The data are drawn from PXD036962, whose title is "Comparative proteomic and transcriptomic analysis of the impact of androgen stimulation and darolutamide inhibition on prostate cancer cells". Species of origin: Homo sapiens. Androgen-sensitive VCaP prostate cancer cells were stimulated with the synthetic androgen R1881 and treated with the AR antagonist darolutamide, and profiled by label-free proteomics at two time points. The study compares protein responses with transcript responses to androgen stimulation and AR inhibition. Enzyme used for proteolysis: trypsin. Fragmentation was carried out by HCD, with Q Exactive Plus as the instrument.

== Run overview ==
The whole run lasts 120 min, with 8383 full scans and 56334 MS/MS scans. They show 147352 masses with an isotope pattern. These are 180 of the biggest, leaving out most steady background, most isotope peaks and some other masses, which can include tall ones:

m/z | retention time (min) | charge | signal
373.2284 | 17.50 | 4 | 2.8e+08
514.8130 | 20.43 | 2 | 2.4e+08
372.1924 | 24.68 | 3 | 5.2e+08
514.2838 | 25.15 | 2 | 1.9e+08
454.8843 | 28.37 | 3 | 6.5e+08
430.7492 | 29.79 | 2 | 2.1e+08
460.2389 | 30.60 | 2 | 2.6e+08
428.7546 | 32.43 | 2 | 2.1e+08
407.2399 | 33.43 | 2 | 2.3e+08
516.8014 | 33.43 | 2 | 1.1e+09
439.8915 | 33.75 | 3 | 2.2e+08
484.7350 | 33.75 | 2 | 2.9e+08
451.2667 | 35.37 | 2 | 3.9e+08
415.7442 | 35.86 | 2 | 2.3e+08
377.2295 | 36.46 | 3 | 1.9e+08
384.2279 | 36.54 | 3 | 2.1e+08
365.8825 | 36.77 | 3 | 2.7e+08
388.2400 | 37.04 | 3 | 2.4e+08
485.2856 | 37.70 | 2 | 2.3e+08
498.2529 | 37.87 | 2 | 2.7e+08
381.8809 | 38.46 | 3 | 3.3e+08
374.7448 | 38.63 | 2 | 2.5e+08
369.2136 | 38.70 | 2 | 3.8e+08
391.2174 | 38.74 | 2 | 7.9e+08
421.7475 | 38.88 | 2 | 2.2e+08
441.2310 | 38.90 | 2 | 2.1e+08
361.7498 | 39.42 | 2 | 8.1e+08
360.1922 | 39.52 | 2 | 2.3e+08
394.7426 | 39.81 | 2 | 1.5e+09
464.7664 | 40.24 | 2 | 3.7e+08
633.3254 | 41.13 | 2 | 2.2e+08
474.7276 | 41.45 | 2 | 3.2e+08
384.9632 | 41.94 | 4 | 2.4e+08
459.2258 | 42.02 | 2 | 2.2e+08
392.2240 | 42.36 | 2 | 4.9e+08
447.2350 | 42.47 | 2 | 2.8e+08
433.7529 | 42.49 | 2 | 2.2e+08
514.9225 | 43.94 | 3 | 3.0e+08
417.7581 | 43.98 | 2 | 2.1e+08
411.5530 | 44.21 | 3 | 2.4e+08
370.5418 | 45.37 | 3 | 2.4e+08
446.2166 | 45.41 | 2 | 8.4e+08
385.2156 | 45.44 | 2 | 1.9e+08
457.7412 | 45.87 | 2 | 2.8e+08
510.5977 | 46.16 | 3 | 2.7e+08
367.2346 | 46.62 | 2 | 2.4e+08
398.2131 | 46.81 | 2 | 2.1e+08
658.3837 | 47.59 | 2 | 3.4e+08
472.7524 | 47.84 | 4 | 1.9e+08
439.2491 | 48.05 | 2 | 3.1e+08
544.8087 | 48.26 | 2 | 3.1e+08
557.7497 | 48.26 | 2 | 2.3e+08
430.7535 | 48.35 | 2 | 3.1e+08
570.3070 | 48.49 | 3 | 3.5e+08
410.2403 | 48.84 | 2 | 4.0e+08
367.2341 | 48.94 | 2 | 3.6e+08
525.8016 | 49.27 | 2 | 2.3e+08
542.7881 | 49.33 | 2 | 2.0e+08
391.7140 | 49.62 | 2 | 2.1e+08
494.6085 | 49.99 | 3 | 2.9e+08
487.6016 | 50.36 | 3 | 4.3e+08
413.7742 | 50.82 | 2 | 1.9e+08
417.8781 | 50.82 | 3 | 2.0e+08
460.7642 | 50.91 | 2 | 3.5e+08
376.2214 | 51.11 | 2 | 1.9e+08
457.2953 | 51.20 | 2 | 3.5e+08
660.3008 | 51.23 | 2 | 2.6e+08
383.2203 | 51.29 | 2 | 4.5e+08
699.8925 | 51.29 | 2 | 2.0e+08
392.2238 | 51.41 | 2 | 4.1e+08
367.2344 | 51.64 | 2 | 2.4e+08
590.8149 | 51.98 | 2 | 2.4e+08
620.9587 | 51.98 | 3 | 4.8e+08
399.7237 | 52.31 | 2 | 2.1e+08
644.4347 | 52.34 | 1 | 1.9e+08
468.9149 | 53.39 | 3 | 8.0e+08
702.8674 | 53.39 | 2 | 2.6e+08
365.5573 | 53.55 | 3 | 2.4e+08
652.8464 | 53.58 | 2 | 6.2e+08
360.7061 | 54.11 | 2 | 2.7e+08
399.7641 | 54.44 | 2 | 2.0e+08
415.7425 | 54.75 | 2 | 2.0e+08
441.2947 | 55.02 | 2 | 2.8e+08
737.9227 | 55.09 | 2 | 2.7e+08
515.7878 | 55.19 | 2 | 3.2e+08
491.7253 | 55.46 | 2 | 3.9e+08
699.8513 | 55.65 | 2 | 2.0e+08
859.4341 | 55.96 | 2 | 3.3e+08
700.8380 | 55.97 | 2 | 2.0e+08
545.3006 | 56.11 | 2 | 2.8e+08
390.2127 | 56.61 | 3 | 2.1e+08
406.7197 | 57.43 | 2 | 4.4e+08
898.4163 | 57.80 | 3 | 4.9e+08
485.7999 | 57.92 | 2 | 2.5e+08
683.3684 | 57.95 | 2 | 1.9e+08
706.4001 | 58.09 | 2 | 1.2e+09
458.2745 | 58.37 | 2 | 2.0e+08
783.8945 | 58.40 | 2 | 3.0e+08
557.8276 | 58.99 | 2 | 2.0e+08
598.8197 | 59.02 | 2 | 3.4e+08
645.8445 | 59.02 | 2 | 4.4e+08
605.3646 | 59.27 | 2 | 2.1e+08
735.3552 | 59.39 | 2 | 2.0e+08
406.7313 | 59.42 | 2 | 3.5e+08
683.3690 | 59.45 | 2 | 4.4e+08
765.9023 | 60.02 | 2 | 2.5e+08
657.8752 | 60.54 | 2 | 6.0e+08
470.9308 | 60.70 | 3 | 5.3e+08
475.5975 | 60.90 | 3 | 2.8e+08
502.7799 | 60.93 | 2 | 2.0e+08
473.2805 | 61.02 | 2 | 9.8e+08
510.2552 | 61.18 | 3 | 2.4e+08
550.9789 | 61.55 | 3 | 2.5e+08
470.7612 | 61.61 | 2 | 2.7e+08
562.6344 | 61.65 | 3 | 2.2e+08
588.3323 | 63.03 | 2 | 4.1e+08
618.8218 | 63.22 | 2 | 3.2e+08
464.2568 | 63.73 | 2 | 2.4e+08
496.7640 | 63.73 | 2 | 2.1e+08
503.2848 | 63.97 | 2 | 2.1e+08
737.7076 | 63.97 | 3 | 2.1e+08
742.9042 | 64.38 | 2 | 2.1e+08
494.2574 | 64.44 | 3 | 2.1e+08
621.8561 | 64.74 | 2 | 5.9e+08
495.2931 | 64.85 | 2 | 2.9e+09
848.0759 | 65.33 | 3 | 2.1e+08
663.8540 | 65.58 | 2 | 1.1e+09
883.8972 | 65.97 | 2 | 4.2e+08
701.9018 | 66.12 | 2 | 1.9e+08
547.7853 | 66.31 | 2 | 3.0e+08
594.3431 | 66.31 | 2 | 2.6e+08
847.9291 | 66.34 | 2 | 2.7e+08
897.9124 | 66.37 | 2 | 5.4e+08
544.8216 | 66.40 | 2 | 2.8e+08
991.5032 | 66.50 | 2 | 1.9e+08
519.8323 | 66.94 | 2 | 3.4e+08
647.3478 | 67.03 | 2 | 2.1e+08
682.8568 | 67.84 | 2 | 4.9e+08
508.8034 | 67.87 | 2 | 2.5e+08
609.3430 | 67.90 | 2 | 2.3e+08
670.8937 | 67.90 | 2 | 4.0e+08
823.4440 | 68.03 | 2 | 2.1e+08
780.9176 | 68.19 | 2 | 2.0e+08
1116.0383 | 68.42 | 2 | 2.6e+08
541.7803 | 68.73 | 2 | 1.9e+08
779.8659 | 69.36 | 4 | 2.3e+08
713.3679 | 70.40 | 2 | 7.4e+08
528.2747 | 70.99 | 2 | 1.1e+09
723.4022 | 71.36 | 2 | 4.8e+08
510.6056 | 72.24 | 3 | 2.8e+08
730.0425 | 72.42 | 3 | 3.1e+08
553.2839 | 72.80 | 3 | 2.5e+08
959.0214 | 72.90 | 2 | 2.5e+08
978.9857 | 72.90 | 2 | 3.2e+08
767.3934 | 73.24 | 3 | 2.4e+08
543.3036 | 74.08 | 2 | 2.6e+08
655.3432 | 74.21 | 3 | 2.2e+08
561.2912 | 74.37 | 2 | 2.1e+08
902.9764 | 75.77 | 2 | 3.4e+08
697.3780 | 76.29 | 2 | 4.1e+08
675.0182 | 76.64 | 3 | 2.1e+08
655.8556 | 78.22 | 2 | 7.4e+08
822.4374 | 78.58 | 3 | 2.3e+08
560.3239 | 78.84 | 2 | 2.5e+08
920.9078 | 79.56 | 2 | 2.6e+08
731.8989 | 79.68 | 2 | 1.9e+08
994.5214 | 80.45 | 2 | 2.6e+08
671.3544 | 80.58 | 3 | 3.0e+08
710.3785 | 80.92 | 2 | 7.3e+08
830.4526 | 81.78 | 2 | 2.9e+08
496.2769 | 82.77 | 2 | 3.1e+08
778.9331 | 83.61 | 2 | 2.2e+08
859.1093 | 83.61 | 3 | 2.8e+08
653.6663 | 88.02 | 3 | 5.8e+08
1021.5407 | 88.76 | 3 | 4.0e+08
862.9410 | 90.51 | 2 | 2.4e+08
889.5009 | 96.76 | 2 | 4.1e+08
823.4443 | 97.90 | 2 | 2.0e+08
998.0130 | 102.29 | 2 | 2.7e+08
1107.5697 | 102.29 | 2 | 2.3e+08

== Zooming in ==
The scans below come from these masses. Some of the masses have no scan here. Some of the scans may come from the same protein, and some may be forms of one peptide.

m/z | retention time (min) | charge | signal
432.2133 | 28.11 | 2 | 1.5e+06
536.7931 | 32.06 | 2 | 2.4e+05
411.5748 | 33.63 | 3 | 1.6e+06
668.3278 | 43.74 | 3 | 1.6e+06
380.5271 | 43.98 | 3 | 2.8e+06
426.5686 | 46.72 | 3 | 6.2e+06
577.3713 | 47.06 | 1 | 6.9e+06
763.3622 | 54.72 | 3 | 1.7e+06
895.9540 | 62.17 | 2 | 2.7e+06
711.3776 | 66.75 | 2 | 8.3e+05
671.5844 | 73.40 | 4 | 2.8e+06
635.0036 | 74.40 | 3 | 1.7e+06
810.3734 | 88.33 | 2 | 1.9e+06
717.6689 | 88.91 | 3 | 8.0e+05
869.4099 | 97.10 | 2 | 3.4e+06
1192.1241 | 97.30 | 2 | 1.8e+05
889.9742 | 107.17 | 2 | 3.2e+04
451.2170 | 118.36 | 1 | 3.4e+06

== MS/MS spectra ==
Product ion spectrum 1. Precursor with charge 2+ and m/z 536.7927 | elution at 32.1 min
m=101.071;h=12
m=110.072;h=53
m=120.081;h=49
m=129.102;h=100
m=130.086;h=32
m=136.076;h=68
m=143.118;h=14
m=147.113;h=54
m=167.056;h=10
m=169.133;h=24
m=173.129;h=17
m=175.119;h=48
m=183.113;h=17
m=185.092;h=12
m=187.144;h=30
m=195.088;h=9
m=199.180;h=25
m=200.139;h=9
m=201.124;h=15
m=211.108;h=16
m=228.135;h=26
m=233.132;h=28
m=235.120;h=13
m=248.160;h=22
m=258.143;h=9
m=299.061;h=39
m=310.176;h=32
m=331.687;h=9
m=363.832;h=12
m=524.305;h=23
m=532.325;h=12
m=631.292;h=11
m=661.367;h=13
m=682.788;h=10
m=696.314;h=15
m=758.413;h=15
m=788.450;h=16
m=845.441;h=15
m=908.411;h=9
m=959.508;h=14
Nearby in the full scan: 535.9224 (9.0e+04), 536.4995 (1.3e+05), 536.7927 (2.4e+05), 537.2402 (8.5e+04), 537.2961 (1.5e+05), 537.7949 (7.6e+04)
Top hit: INSPHYLTK, probability 99%
Peaks accounted for:
  110.072 imm(H)
  129.102 y1-H2O
  130.086 y1-NH3
  136.076 imm(Y)
  147.113 y1
  200.139 a2
  211.108 b2-NH3
  228.135 b2
  248.160 y2
  524.305 y4
  661.367 y5
  758.413 y6
  845.441 y7
  959.508 y8

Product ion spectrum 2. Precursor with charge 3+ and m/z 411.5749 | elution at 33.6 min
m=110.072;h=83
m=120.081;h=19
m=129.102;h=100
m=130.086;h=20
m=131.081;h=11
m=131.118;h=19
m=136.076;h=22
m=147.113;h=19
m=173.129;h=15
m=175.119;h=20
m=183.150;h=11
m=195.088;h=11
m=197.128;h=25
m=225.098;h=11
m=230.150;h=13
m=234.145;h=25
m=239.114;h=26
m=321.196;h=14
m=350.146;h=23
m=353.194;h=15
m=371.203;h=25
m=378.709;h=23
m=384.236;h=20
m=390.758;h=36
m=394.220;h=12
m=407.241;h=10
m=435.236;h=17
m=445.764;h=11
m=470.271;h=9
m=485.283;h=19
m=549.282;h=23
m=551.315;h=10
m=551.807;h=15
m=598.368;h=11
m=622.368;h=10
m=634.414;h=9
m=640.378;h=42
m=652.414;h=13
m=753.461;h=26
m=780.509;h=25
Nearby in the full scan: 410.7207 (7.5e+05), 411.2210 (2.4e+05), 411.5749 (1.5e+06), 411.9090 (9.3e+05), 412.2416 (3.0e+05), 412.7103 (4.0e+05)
Top hit: LQTHIGLVHSK, probability 99%
Peaks accounted for:
  110.072 imm(H)
  129.102 y1-H2O
  130.086 y1-NH3
  147.113 y1
  234.145 y2
  353.194 y3-H2O
  371.203 y3
  407.241 internal-GLVH
  445.764 y8++
  470.271 y4
  551.315 y10-H2O++
  551.807 y10-NH3++
  622.368 y6-H2O
  640.378 y6
  753.461 y7

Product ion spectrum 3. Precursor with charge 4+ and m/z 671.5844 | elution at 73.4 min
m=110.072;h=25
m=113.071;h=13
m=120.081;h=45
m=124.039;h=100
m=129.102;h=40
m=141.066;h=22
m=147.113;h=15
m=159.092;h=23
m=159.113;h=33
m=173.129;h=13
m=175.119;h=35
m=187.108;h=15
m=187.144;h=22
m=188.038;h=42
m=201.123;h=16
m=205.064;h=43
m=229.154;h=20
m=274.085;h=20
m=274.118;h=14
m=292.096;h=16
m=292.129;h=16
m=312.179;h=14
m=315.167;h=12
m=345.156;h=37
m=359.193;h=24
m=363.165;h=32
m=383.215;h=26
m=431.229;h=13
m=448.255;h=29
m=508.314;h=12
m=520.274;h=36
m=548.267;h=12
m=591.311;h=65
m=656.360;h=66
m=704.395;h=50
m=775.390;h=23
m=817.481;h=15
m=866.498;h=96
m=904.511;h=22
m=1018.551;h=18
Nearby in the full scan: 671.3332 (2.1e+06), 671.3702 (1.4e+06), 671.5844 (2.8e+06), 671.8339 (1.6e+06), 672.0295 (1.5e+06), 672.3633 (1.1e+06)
Top hit: not identified

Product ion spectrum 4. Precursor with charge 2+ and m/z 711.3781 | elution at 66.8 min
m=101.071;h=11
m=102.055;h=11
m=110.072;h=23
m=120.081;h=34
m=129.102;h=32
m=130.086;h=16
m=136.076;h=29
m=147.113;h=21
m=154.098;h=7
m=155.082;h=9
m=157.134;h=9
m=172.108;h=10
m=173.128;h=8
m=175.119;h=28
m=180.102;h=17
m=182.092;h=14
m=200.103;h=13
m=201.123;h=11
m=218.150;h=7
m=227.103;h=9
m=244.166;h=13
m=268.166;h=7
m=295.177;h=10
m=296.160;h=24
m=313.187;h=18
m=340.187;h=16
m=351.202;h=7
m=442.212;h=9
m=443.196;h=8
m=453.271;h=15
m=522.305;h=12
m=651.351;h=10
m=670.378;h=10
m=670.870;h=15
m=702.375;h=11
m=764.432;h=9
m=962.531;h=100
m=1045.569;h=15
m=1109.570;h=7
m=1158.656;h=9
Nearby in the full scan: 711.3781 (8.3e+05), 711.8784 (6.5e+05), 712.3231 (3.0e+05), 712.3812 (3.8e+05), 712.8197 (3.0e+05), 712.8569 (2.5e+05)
Top hit: QALM[+15.9949]PTLEALYR, probability 99%
Peaks accounted for:
  101.071 a1
  102.055 imm(E)
  136.076 imm(Y)
  172.108 a2
  175.119 y1
  182.092 b2-H2O
  200.103 b2
  295.177 b3-H2O
  296.160 b3-NH3
  313.187 b3
  442.212 b4-H2O
  443.196 b4-NH3
  522.305 y4
  651.351 y5
  702.375 p-H2O++
  764.432 y6
  962.531 y8
  1045.569 y9-CH4SO
  1109.570 y9
  1158.656 y10-CH4SO

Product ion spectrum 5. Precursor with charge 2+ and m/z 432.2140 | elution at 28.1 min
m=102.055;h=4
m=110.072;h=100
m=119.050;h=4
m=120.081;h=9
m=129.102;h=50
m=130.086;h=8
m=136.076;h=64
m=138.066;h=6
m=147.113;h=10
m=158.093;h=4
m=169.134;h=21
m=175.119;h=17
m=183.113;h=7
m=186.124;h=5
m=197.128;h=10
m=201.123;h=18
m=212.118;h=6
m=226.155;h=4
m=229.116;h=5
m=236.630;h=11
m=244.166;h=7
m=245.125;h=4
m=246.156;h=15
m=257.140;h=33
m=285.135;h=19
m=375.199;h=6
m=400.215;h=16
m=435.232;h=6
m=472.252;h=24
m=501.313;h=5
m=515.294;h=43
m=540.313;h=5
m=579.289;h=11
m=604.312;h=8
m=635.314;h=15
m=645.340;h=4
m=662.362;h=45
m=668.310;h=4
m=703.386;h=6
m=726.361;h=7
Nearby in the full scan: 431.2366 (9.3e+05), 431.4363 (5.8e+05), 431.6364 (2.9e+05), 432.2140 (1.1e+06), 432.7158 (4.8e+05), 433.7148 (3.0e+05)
Top hit: EVYPEAR, probability 80% / HFGM[+15.9949]LSR, probability 15%
Peaks accounted for (first sequence):
  102.055 a1
  136.076 imm(Y)
  158.093 y1-NH3
  175.119 y1
  201.123 a2
  229.116 b2
  236.630 y4++
  246.156 y2
  375.199 y3
  472.252 y4
  635.314 y5

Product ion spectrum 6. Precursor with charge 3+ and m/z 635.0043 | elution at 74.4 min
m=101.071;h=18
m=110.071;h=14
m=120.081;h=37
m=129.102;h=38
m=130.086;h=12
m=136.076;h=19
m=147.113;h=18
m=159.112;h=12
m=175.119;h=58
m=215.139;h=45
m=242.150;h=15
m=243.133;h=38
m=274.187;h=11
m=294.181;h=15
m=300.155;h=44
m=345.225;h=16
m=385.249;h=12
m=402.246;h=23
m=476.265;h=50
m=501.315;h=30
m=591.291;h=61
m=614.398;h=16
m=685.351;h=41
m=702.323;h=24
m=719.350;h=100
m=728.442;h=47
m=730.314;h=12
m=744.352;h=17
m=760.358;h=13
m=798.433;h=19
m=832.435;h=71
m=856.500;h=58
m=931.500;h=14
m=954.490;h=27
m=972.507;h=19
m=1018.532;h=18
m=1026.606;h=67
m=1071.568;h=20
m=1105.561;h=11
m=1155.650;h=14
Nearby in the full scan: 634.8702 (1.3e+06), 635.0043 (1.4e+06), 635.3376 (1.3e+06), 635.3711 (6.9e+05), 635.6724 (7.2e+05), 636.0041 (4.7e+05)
Top hit: KLADEQLSSVIQDMAVR, probability 99%
Peaks accounted for:
  101.071 imm(Q)
  175.119 y1
  242.150 internal-QL
  274.187 y2
  345.225 y3
  476.265 y4
  591.291 y5
  685.351 b6
  702.323 y6-NH3
  719.350 y6
  798.433 b7
  832.435 y7
  931.500 y8
  954.490 b9-H2O
  972.507 b9
  1018.532 y9
  1071.568 b10
  1105.561 y10
Looks chimeric with: IEGLQNLVNLR/2 at m/z 634.87, with b2 243.133, b3 300.155, y3 402.246, y4 501.315, y5 614.398, y6 728.442, y7 856.500, y9 1026.606, y10 1155.650

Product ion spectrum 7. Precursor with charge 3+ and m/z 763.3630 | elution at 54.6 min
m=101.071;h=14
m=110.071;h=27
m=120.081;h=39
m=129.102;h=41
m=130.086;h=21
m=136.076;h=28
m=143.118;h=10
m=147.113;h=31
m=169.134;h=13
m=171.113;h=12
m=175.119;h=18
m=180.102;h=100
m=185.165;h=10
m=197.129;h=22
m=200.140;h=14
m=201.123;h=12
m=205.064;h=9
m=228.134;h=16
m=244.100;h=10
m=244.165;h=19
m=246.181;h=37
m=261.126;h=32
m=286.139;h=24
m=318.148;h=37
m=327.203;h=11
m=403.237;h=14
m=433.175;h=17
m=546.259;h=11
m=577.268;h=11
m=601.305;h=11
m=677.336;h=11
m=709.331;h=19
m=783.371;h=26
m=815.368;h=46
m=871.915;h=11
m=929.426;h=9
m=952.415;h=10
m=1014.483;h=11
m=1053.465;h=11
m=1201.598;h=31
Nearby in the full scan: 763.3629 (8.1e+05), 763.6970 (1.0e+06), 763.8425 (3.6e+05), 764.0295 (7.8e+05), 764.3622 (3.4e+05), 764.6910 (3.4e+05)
Top hit: IM[+15.9949]GLDLPDGGHLTHGYM[+15.9949]SDVK, probability 99%
Peaks accounted for:
  110.071 imm(H)
  129.102 y1-H2O
  130.086 y1-NH3
  136.076 imm(Y)
  143.118 internal-GL-CO
  147.113 y1
  171.113 internal-GL
  197.129 b2-CH4SO
  205.064 internal-M[+15.9949]G
  246.181 y2
  261.126 b2
  286.139 internal-GLD
  318.148 b3
  433.175 internal-M[+15.9949]GLD
  546.259 b5
  577.268 y5-H2O
  677.336 y13-CH4SO++
  709.331 y13++
  815.368 y7
  871.915 y16++
  929.426 y17++
  952.415 y8
  1014.483 y19++
  1053.465 y9

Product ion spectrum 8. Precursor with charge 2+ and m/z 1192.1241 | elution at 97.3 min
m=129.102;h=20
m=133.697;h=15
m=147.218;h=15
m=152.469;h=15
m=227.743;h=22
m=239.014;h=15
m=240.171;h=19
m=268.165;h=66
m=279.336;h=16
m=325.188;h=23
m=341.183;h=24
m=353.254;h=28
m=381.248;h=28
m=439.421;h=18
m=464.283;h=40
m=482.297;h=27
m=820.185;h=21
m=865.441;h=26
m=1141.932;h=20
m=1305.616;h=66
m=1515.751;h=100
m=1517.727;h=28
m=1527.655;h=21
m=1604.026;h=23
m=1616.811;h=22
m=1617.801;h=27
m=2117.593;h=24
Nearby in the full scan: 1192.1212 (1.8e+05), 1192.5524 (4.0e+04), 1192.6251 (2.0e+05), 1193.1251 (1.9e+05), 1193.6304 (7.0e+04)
Top hit: ETGVPGLLTPLPDLDGVYELER, probability 60%
Peaks accounted for:
  268.165 internal-PGL
  381.248 internal-PGLL
  482.297 internal-PGLLT
  865.441 y7
  1305.616 y11
  1515.751 y13
  1616.811 y14
  1617.801 y14 M+1

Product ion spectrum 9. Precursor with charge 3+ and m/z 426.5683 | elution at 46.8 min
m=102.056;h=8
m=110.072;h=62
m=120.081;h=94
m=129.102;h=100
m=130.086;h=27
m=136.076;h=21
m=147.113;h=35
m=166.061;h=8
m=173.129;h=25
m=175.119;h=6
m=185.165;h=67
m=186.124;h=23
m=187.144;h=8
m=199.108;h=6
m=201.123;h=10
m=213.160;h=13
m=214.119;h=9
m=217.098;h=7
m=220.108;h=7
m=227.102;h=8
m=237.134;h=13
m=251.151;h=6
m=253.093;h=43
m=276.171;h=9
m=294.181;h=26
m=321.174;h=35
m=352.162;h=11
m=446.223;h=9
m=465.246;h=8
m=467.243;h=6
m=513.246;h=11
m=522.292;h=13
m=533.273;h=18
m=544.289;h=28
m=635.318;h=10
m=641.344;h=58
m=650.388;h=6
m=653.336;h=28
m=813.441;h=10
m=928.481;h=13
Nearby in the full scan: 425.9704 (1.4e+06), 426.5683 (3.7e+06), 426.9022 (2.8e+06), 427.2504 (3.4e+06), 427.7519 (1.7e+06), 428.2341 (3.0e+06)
Top hit: IVHDYKDIFK, probability 99%
Peaks accounted for:
  110.072 imm(H)
  120.081 imm(F)
  129.102 y1-H2O
  130.086 y1-NH3
  136.076 imm(Y)
  147.113 y1
  185.165 a2
  213.160 b2
  237.134 internal-VH
  253.093 internal-HD
  276.171 y2-H2O
  294.181 y2
  352.162 internal-VHD
  465.246 b4
  522.292 y4
  533.273 y8++
  650.388 y5
  928.481 y7

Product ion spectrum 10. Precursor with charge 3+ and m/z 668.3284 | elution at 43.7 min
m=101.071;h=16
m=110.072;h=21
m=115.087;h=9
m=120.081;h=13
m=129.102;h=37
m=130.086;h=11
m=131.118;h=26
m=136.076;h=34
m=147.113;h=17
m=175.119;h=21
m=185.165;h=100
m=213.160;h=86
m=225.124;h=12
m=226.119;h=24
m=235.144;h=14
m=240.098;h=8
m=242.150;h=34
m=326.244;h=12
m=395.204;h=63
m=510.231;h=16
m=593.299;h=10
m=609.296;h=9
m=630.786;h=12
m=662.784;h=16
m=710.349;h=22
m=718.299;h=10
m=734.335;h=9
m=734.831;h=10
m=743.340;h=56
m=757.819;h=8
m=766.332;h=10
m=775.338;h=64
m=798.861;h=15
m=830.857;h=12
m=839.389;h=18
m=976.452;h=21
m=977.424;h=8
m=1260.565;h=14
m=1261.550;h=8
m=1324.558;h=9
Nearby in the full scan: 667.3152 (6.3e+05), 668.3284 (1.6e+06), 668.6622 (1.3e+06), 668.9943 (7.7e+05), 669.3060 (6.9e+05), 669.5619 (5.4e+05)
Top hit: LVLQPQSNM[+15.9949]HETVDGYR, probability 99%
Peaks accounted for:
  101.071 imm(Q)
  110.072 imm(H)
  136.076 imm(Y)
  175.119 y1
  185.165 a2
  213.160 b2
  226.119 internal-QP
  242.150 internal-LQ
  326.244 b3
  395.204 y3
  510.231 y4
  609.296 y5
  630.786 y11-CH4SO++
  662.784 y11++
  710.349 y6
  718.299 y12-NH3++
  743.340 y13-CH4SO++
  766.332 y13-H2O++
  775.338 y13++
  830.857 y14-NH3++
  839.389 y7
  976.452 y8
  1260.565 y11-CH4SO
  1324.558 y11

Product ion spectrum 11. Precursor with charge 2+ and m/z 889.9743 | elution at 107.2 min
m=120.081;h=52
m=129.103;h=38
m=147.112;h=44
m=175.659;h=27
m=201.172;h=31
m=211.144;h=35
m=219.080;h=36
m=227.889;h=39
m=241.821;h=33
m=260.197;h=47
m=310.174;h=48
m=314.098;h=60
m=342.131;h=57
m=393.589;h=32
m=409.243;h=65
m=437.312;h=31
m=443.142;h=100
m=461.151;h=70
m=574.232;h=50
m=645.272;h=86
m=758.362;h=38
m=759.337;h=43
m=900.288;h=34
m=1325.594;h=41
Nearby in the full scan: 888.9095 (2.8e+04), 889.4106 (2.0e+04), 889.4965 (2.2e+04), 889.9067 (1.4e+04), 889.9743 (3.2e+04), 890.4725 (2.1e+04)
Top hit: [+27.9949]-TDSEIALLEGLTVVYK, probability 40%
Peaks accounted for:
  129.103 y1-H2O
  147.112 y1
  310.174 y2
  314.098 b3-H2O
  409.243 y3
  443.142 b4-H2O
  461.151 b4
  574.232 b5
  645.272 b6
  758.362 b7

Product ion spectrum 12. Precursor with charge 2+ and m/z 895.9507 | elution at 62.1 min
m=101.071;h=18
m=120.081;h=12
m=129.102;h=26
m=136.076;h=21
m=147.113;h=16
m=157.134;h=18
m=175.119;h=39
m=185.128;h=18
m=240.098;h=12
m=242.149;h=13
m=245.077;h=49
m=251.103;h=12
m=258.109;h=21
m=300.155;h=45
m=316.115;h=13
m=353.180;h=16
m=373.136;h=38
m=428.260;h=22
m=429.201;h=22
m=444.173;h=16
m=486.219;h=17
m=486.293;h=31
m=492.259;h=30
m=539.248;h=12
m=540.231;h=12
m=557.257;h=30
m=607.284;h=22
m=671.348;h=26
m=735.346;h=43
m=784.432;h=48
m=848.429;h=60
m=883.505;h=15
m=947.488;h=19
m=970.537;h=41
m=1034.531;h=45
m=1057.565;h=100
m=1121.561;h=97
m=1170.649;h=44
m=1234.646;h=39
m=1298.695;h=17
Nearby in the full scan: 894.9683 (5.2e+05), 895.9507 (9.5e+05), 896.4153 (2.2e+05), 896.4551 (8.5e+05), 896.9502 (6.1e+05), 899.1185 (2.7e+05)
Top hit: LADEQLSSVIQDM[+15.9949]AVR, probability 99%
Peaks accounted for:
  101.071 imm(Q)
  157.134 a2
  175.119 y1
  185.128 b2
  240.098 internal-EQ-H2O
  242.149 internal-QL
  245.077 internal-DE
  258.109 internal-EQ
  300.155 b3
  316.115 internal-ADE
  373.136 internal-DEQ
  428.260 y4-CH4SO
  429.201 b4
  444.173 internal-ADEQ
  486.219 internal-DEQL
  492.259 y4
  539.248 b5-H2O
  540.231 b5-NH3
  557.257 b5
  607.284 y5
  671.348 y6-CH4SO
  735.346 y6
  784.432 y7-CH4SO
  848.429 y7
  883.505 y8-CH4SO
  970.537 y9-CH4SO
  1034.531 y9
  1057.565 y10-CH4SO
  1121.561 y10
  1170.649 y11-CH4SO
  1234.646 y11

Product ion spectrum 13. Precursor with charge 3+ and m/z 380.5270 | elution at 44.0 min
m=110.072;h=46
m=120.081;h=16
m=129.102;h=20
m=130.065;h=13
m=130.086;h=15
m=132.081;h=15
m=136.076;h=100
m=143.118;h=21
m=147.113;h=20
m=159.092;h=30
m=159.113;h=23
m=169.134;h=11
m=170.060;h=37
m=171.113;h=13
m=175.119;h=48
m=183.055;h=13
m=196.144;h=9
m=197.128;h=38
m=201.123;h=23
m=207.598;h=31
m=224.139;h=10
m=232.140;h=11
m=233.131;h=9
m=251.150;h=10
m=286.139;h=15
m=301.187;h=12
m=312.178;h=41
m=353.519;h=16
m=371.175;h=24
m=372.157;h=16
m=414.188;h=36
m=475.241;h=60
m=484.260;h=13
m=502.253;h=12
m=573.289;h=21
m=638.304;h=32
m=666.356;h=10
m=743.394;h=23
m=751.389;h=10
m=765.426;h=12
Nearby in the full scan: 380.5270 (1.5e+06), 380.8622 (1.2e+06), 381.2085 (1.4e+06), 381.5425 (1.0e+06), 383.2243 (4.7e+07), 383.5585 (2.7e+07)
Top hit: QLM[+15.9949]LYYHR, probability 99%
Peaks accounted for:
  110.072 imm(H)
  136.076 imm(Y)
  175.119 y1
  224.139 b2-H2O
  312.178 y2
  371.175 b3-H2O
  372.157 b3-NH3
  475.241 y3
  484.260 b4-H2O
  638.304 y4
  751.389 y5

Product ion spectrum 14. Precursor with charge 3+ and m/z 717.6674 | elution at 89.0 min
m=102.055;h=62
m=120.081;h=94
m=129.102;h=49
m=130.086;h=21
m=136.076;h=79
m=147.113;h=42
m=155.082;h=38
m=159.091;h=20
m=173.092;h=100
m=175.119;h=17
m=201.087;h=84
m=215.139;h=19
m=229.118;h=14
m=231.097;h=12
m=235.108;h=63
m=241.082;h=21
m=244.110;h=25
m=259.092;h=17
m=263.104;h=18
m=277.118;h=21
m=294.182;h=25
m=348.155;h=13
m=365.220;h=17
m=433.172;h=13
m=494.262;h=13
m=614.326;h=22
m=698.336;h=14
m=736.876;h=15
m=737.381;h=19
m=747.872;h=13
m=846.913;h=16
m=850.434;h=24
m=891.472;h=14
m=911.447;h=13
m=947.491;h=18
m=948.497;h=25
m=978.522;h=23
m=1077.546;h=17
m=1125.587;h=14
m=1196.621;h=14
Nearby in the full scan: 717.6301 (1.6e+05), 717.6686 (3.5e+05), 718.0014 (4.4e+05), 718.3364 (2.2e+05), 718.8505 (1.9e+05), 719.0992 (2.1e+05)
Top hit: AEEEGYFEAFKNELEAFK, probability 99%
Peaks accounted for:
  102.055 imm(E)
  120.081 imm(F)
  129.102 y1-H2O
  130.086 y1-NH3
  136.076 imm(Y)
  147.113 y1
  173.092 a2
  201.087 b2
  231.097 internal-EE-CO
  241.082 internal-EE-H2O
  259.092 internal-EE
  277.118 internal-FE
  294.182 y2
  348.155 internal-FEA
  365.220 y3
  494.262 y4
  736.876 y12++
  737.381 y12++ M+1
  846.913 y14++
  850.434 y7
  911.447 y15++
  978.522 y8
  1125.587 y9
  1196.621 y10

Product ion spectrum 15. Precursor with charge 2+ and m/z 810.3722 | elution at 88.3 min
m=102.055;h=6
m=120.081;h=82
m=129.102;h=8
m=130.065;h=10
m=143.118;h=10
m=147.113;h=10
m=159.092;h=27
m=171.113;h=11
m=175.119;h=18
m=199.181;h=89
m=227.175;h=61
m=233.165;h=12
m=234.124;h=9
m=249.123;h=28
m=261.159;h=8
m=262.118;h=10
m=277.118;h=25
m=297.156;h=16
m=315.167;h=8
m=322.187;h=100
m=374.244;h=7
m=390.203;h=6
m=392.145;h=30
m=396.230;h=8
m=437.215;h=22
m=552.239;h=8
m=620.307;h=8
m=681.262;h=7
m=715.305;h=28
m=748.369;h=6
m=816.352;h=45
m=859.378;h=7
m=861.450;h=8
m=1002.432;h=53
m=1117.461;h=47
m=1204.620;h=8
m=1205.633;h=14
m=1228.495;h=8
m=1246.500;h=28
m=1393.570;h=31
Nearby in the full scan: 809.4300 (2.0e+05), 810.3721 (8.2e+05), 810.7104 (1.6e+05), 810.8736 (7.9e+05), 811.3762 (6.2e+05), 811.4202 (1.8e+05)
Top hit: LLFEDWTYDDFR, probability 99%
Peaks accounted for:
  102.055 imm(E)
  120.081 imm(F)
  159.092 imm(W)
  175.119 y1
  199.181 a2
  227.175 b2
  233.165 internal-LF-CO
  249.123 internal-FE-CO
  261.159 internal-LF
  277.118 internal-FE
  322.187 y2
  374.244 b3
  390.203 internal-LFE
  392.145 internal-FED
  437.215 y3
  552.239 y4
  715.305 y5
  816.352 y6
  1002.432 y7
  1117.461 y8
  1228.495 y9-H2O
  1246.500 y9
  1393.570 y10
Looks chimeric with: VAGSVTELIQAAEAMK/2 at m/z 809.43, with y1 147.113, b2 171.113, b4 315.167, y6 620.307, y7 748.369, y8 861.450, y11 1204.620

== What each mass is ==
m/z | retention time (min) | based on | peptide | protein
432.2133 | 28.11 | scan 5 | EVYPEAR (uncertain) | -
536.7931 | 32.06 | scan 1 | INSPHYLTK | CAPN7
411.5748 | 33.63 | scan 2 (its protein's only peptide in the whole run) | LQTHIGLVHSK | LRRC42 (rests on one peptide)
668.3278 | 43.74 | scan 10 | LVLQPQSNM[+15.9949]HETVDGYR | EXOC6
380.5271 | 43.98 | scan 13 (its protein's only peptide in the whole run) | QLM[+15.9949]LYYHR | CFAP298 (rests on one peptide)
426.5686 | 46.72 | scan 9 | IVHDYKDIFK | EP300
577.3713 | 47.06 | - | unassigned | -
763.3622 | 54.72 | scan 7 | IM[+15.9949]GLDLPDGGHLTHGYM[+15.9949]SDVK | SHMT2
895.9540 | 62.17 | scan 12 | LADEQLSSVIQDM[+15.9949]AVR | ABHD11
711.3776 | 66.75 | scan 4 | QALM[+15.9949]PTLEALYR | EP300 (or a close relative)
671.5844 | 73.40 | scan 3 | unassigned | -
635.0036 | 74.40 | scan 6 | KLADEQLSSVIQDMAVR | ABHD11
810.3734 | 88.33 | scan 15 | LLFEDWTYDDFR | CHID1
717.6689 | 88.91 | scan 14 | AEEEGYFEAFKNELEAFK | CDC37L1
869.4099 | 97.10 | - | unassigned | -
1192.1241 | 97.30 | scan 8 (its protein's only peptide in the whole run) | ETGVPGLLTPLPDLDGVYELER (uncertain) | DPH2, if the peptide is right (rests on one peptide)
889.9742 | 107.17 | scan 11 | [+27.9949]-TDSEIALLEGLTVVYK (only a guess) | COPZ1, if the peptide is right
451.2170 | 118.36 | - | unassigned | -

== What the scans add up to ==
- Scans 4 and 9: 2 peptides of Histone acetyltransferase p300 (EP300, Q09472). These scans cover residues 1056-1067 and 1479-1488 of its 2414 residues. 1 of the peptides could also come from a close relative.
- Scans 6 and 12: 2 peptides of sn-1-specific diacylglycerol lipase ABHD11 (ABHD11, Q8NFV4). These scans cover residues 191-207 of its 306 residues.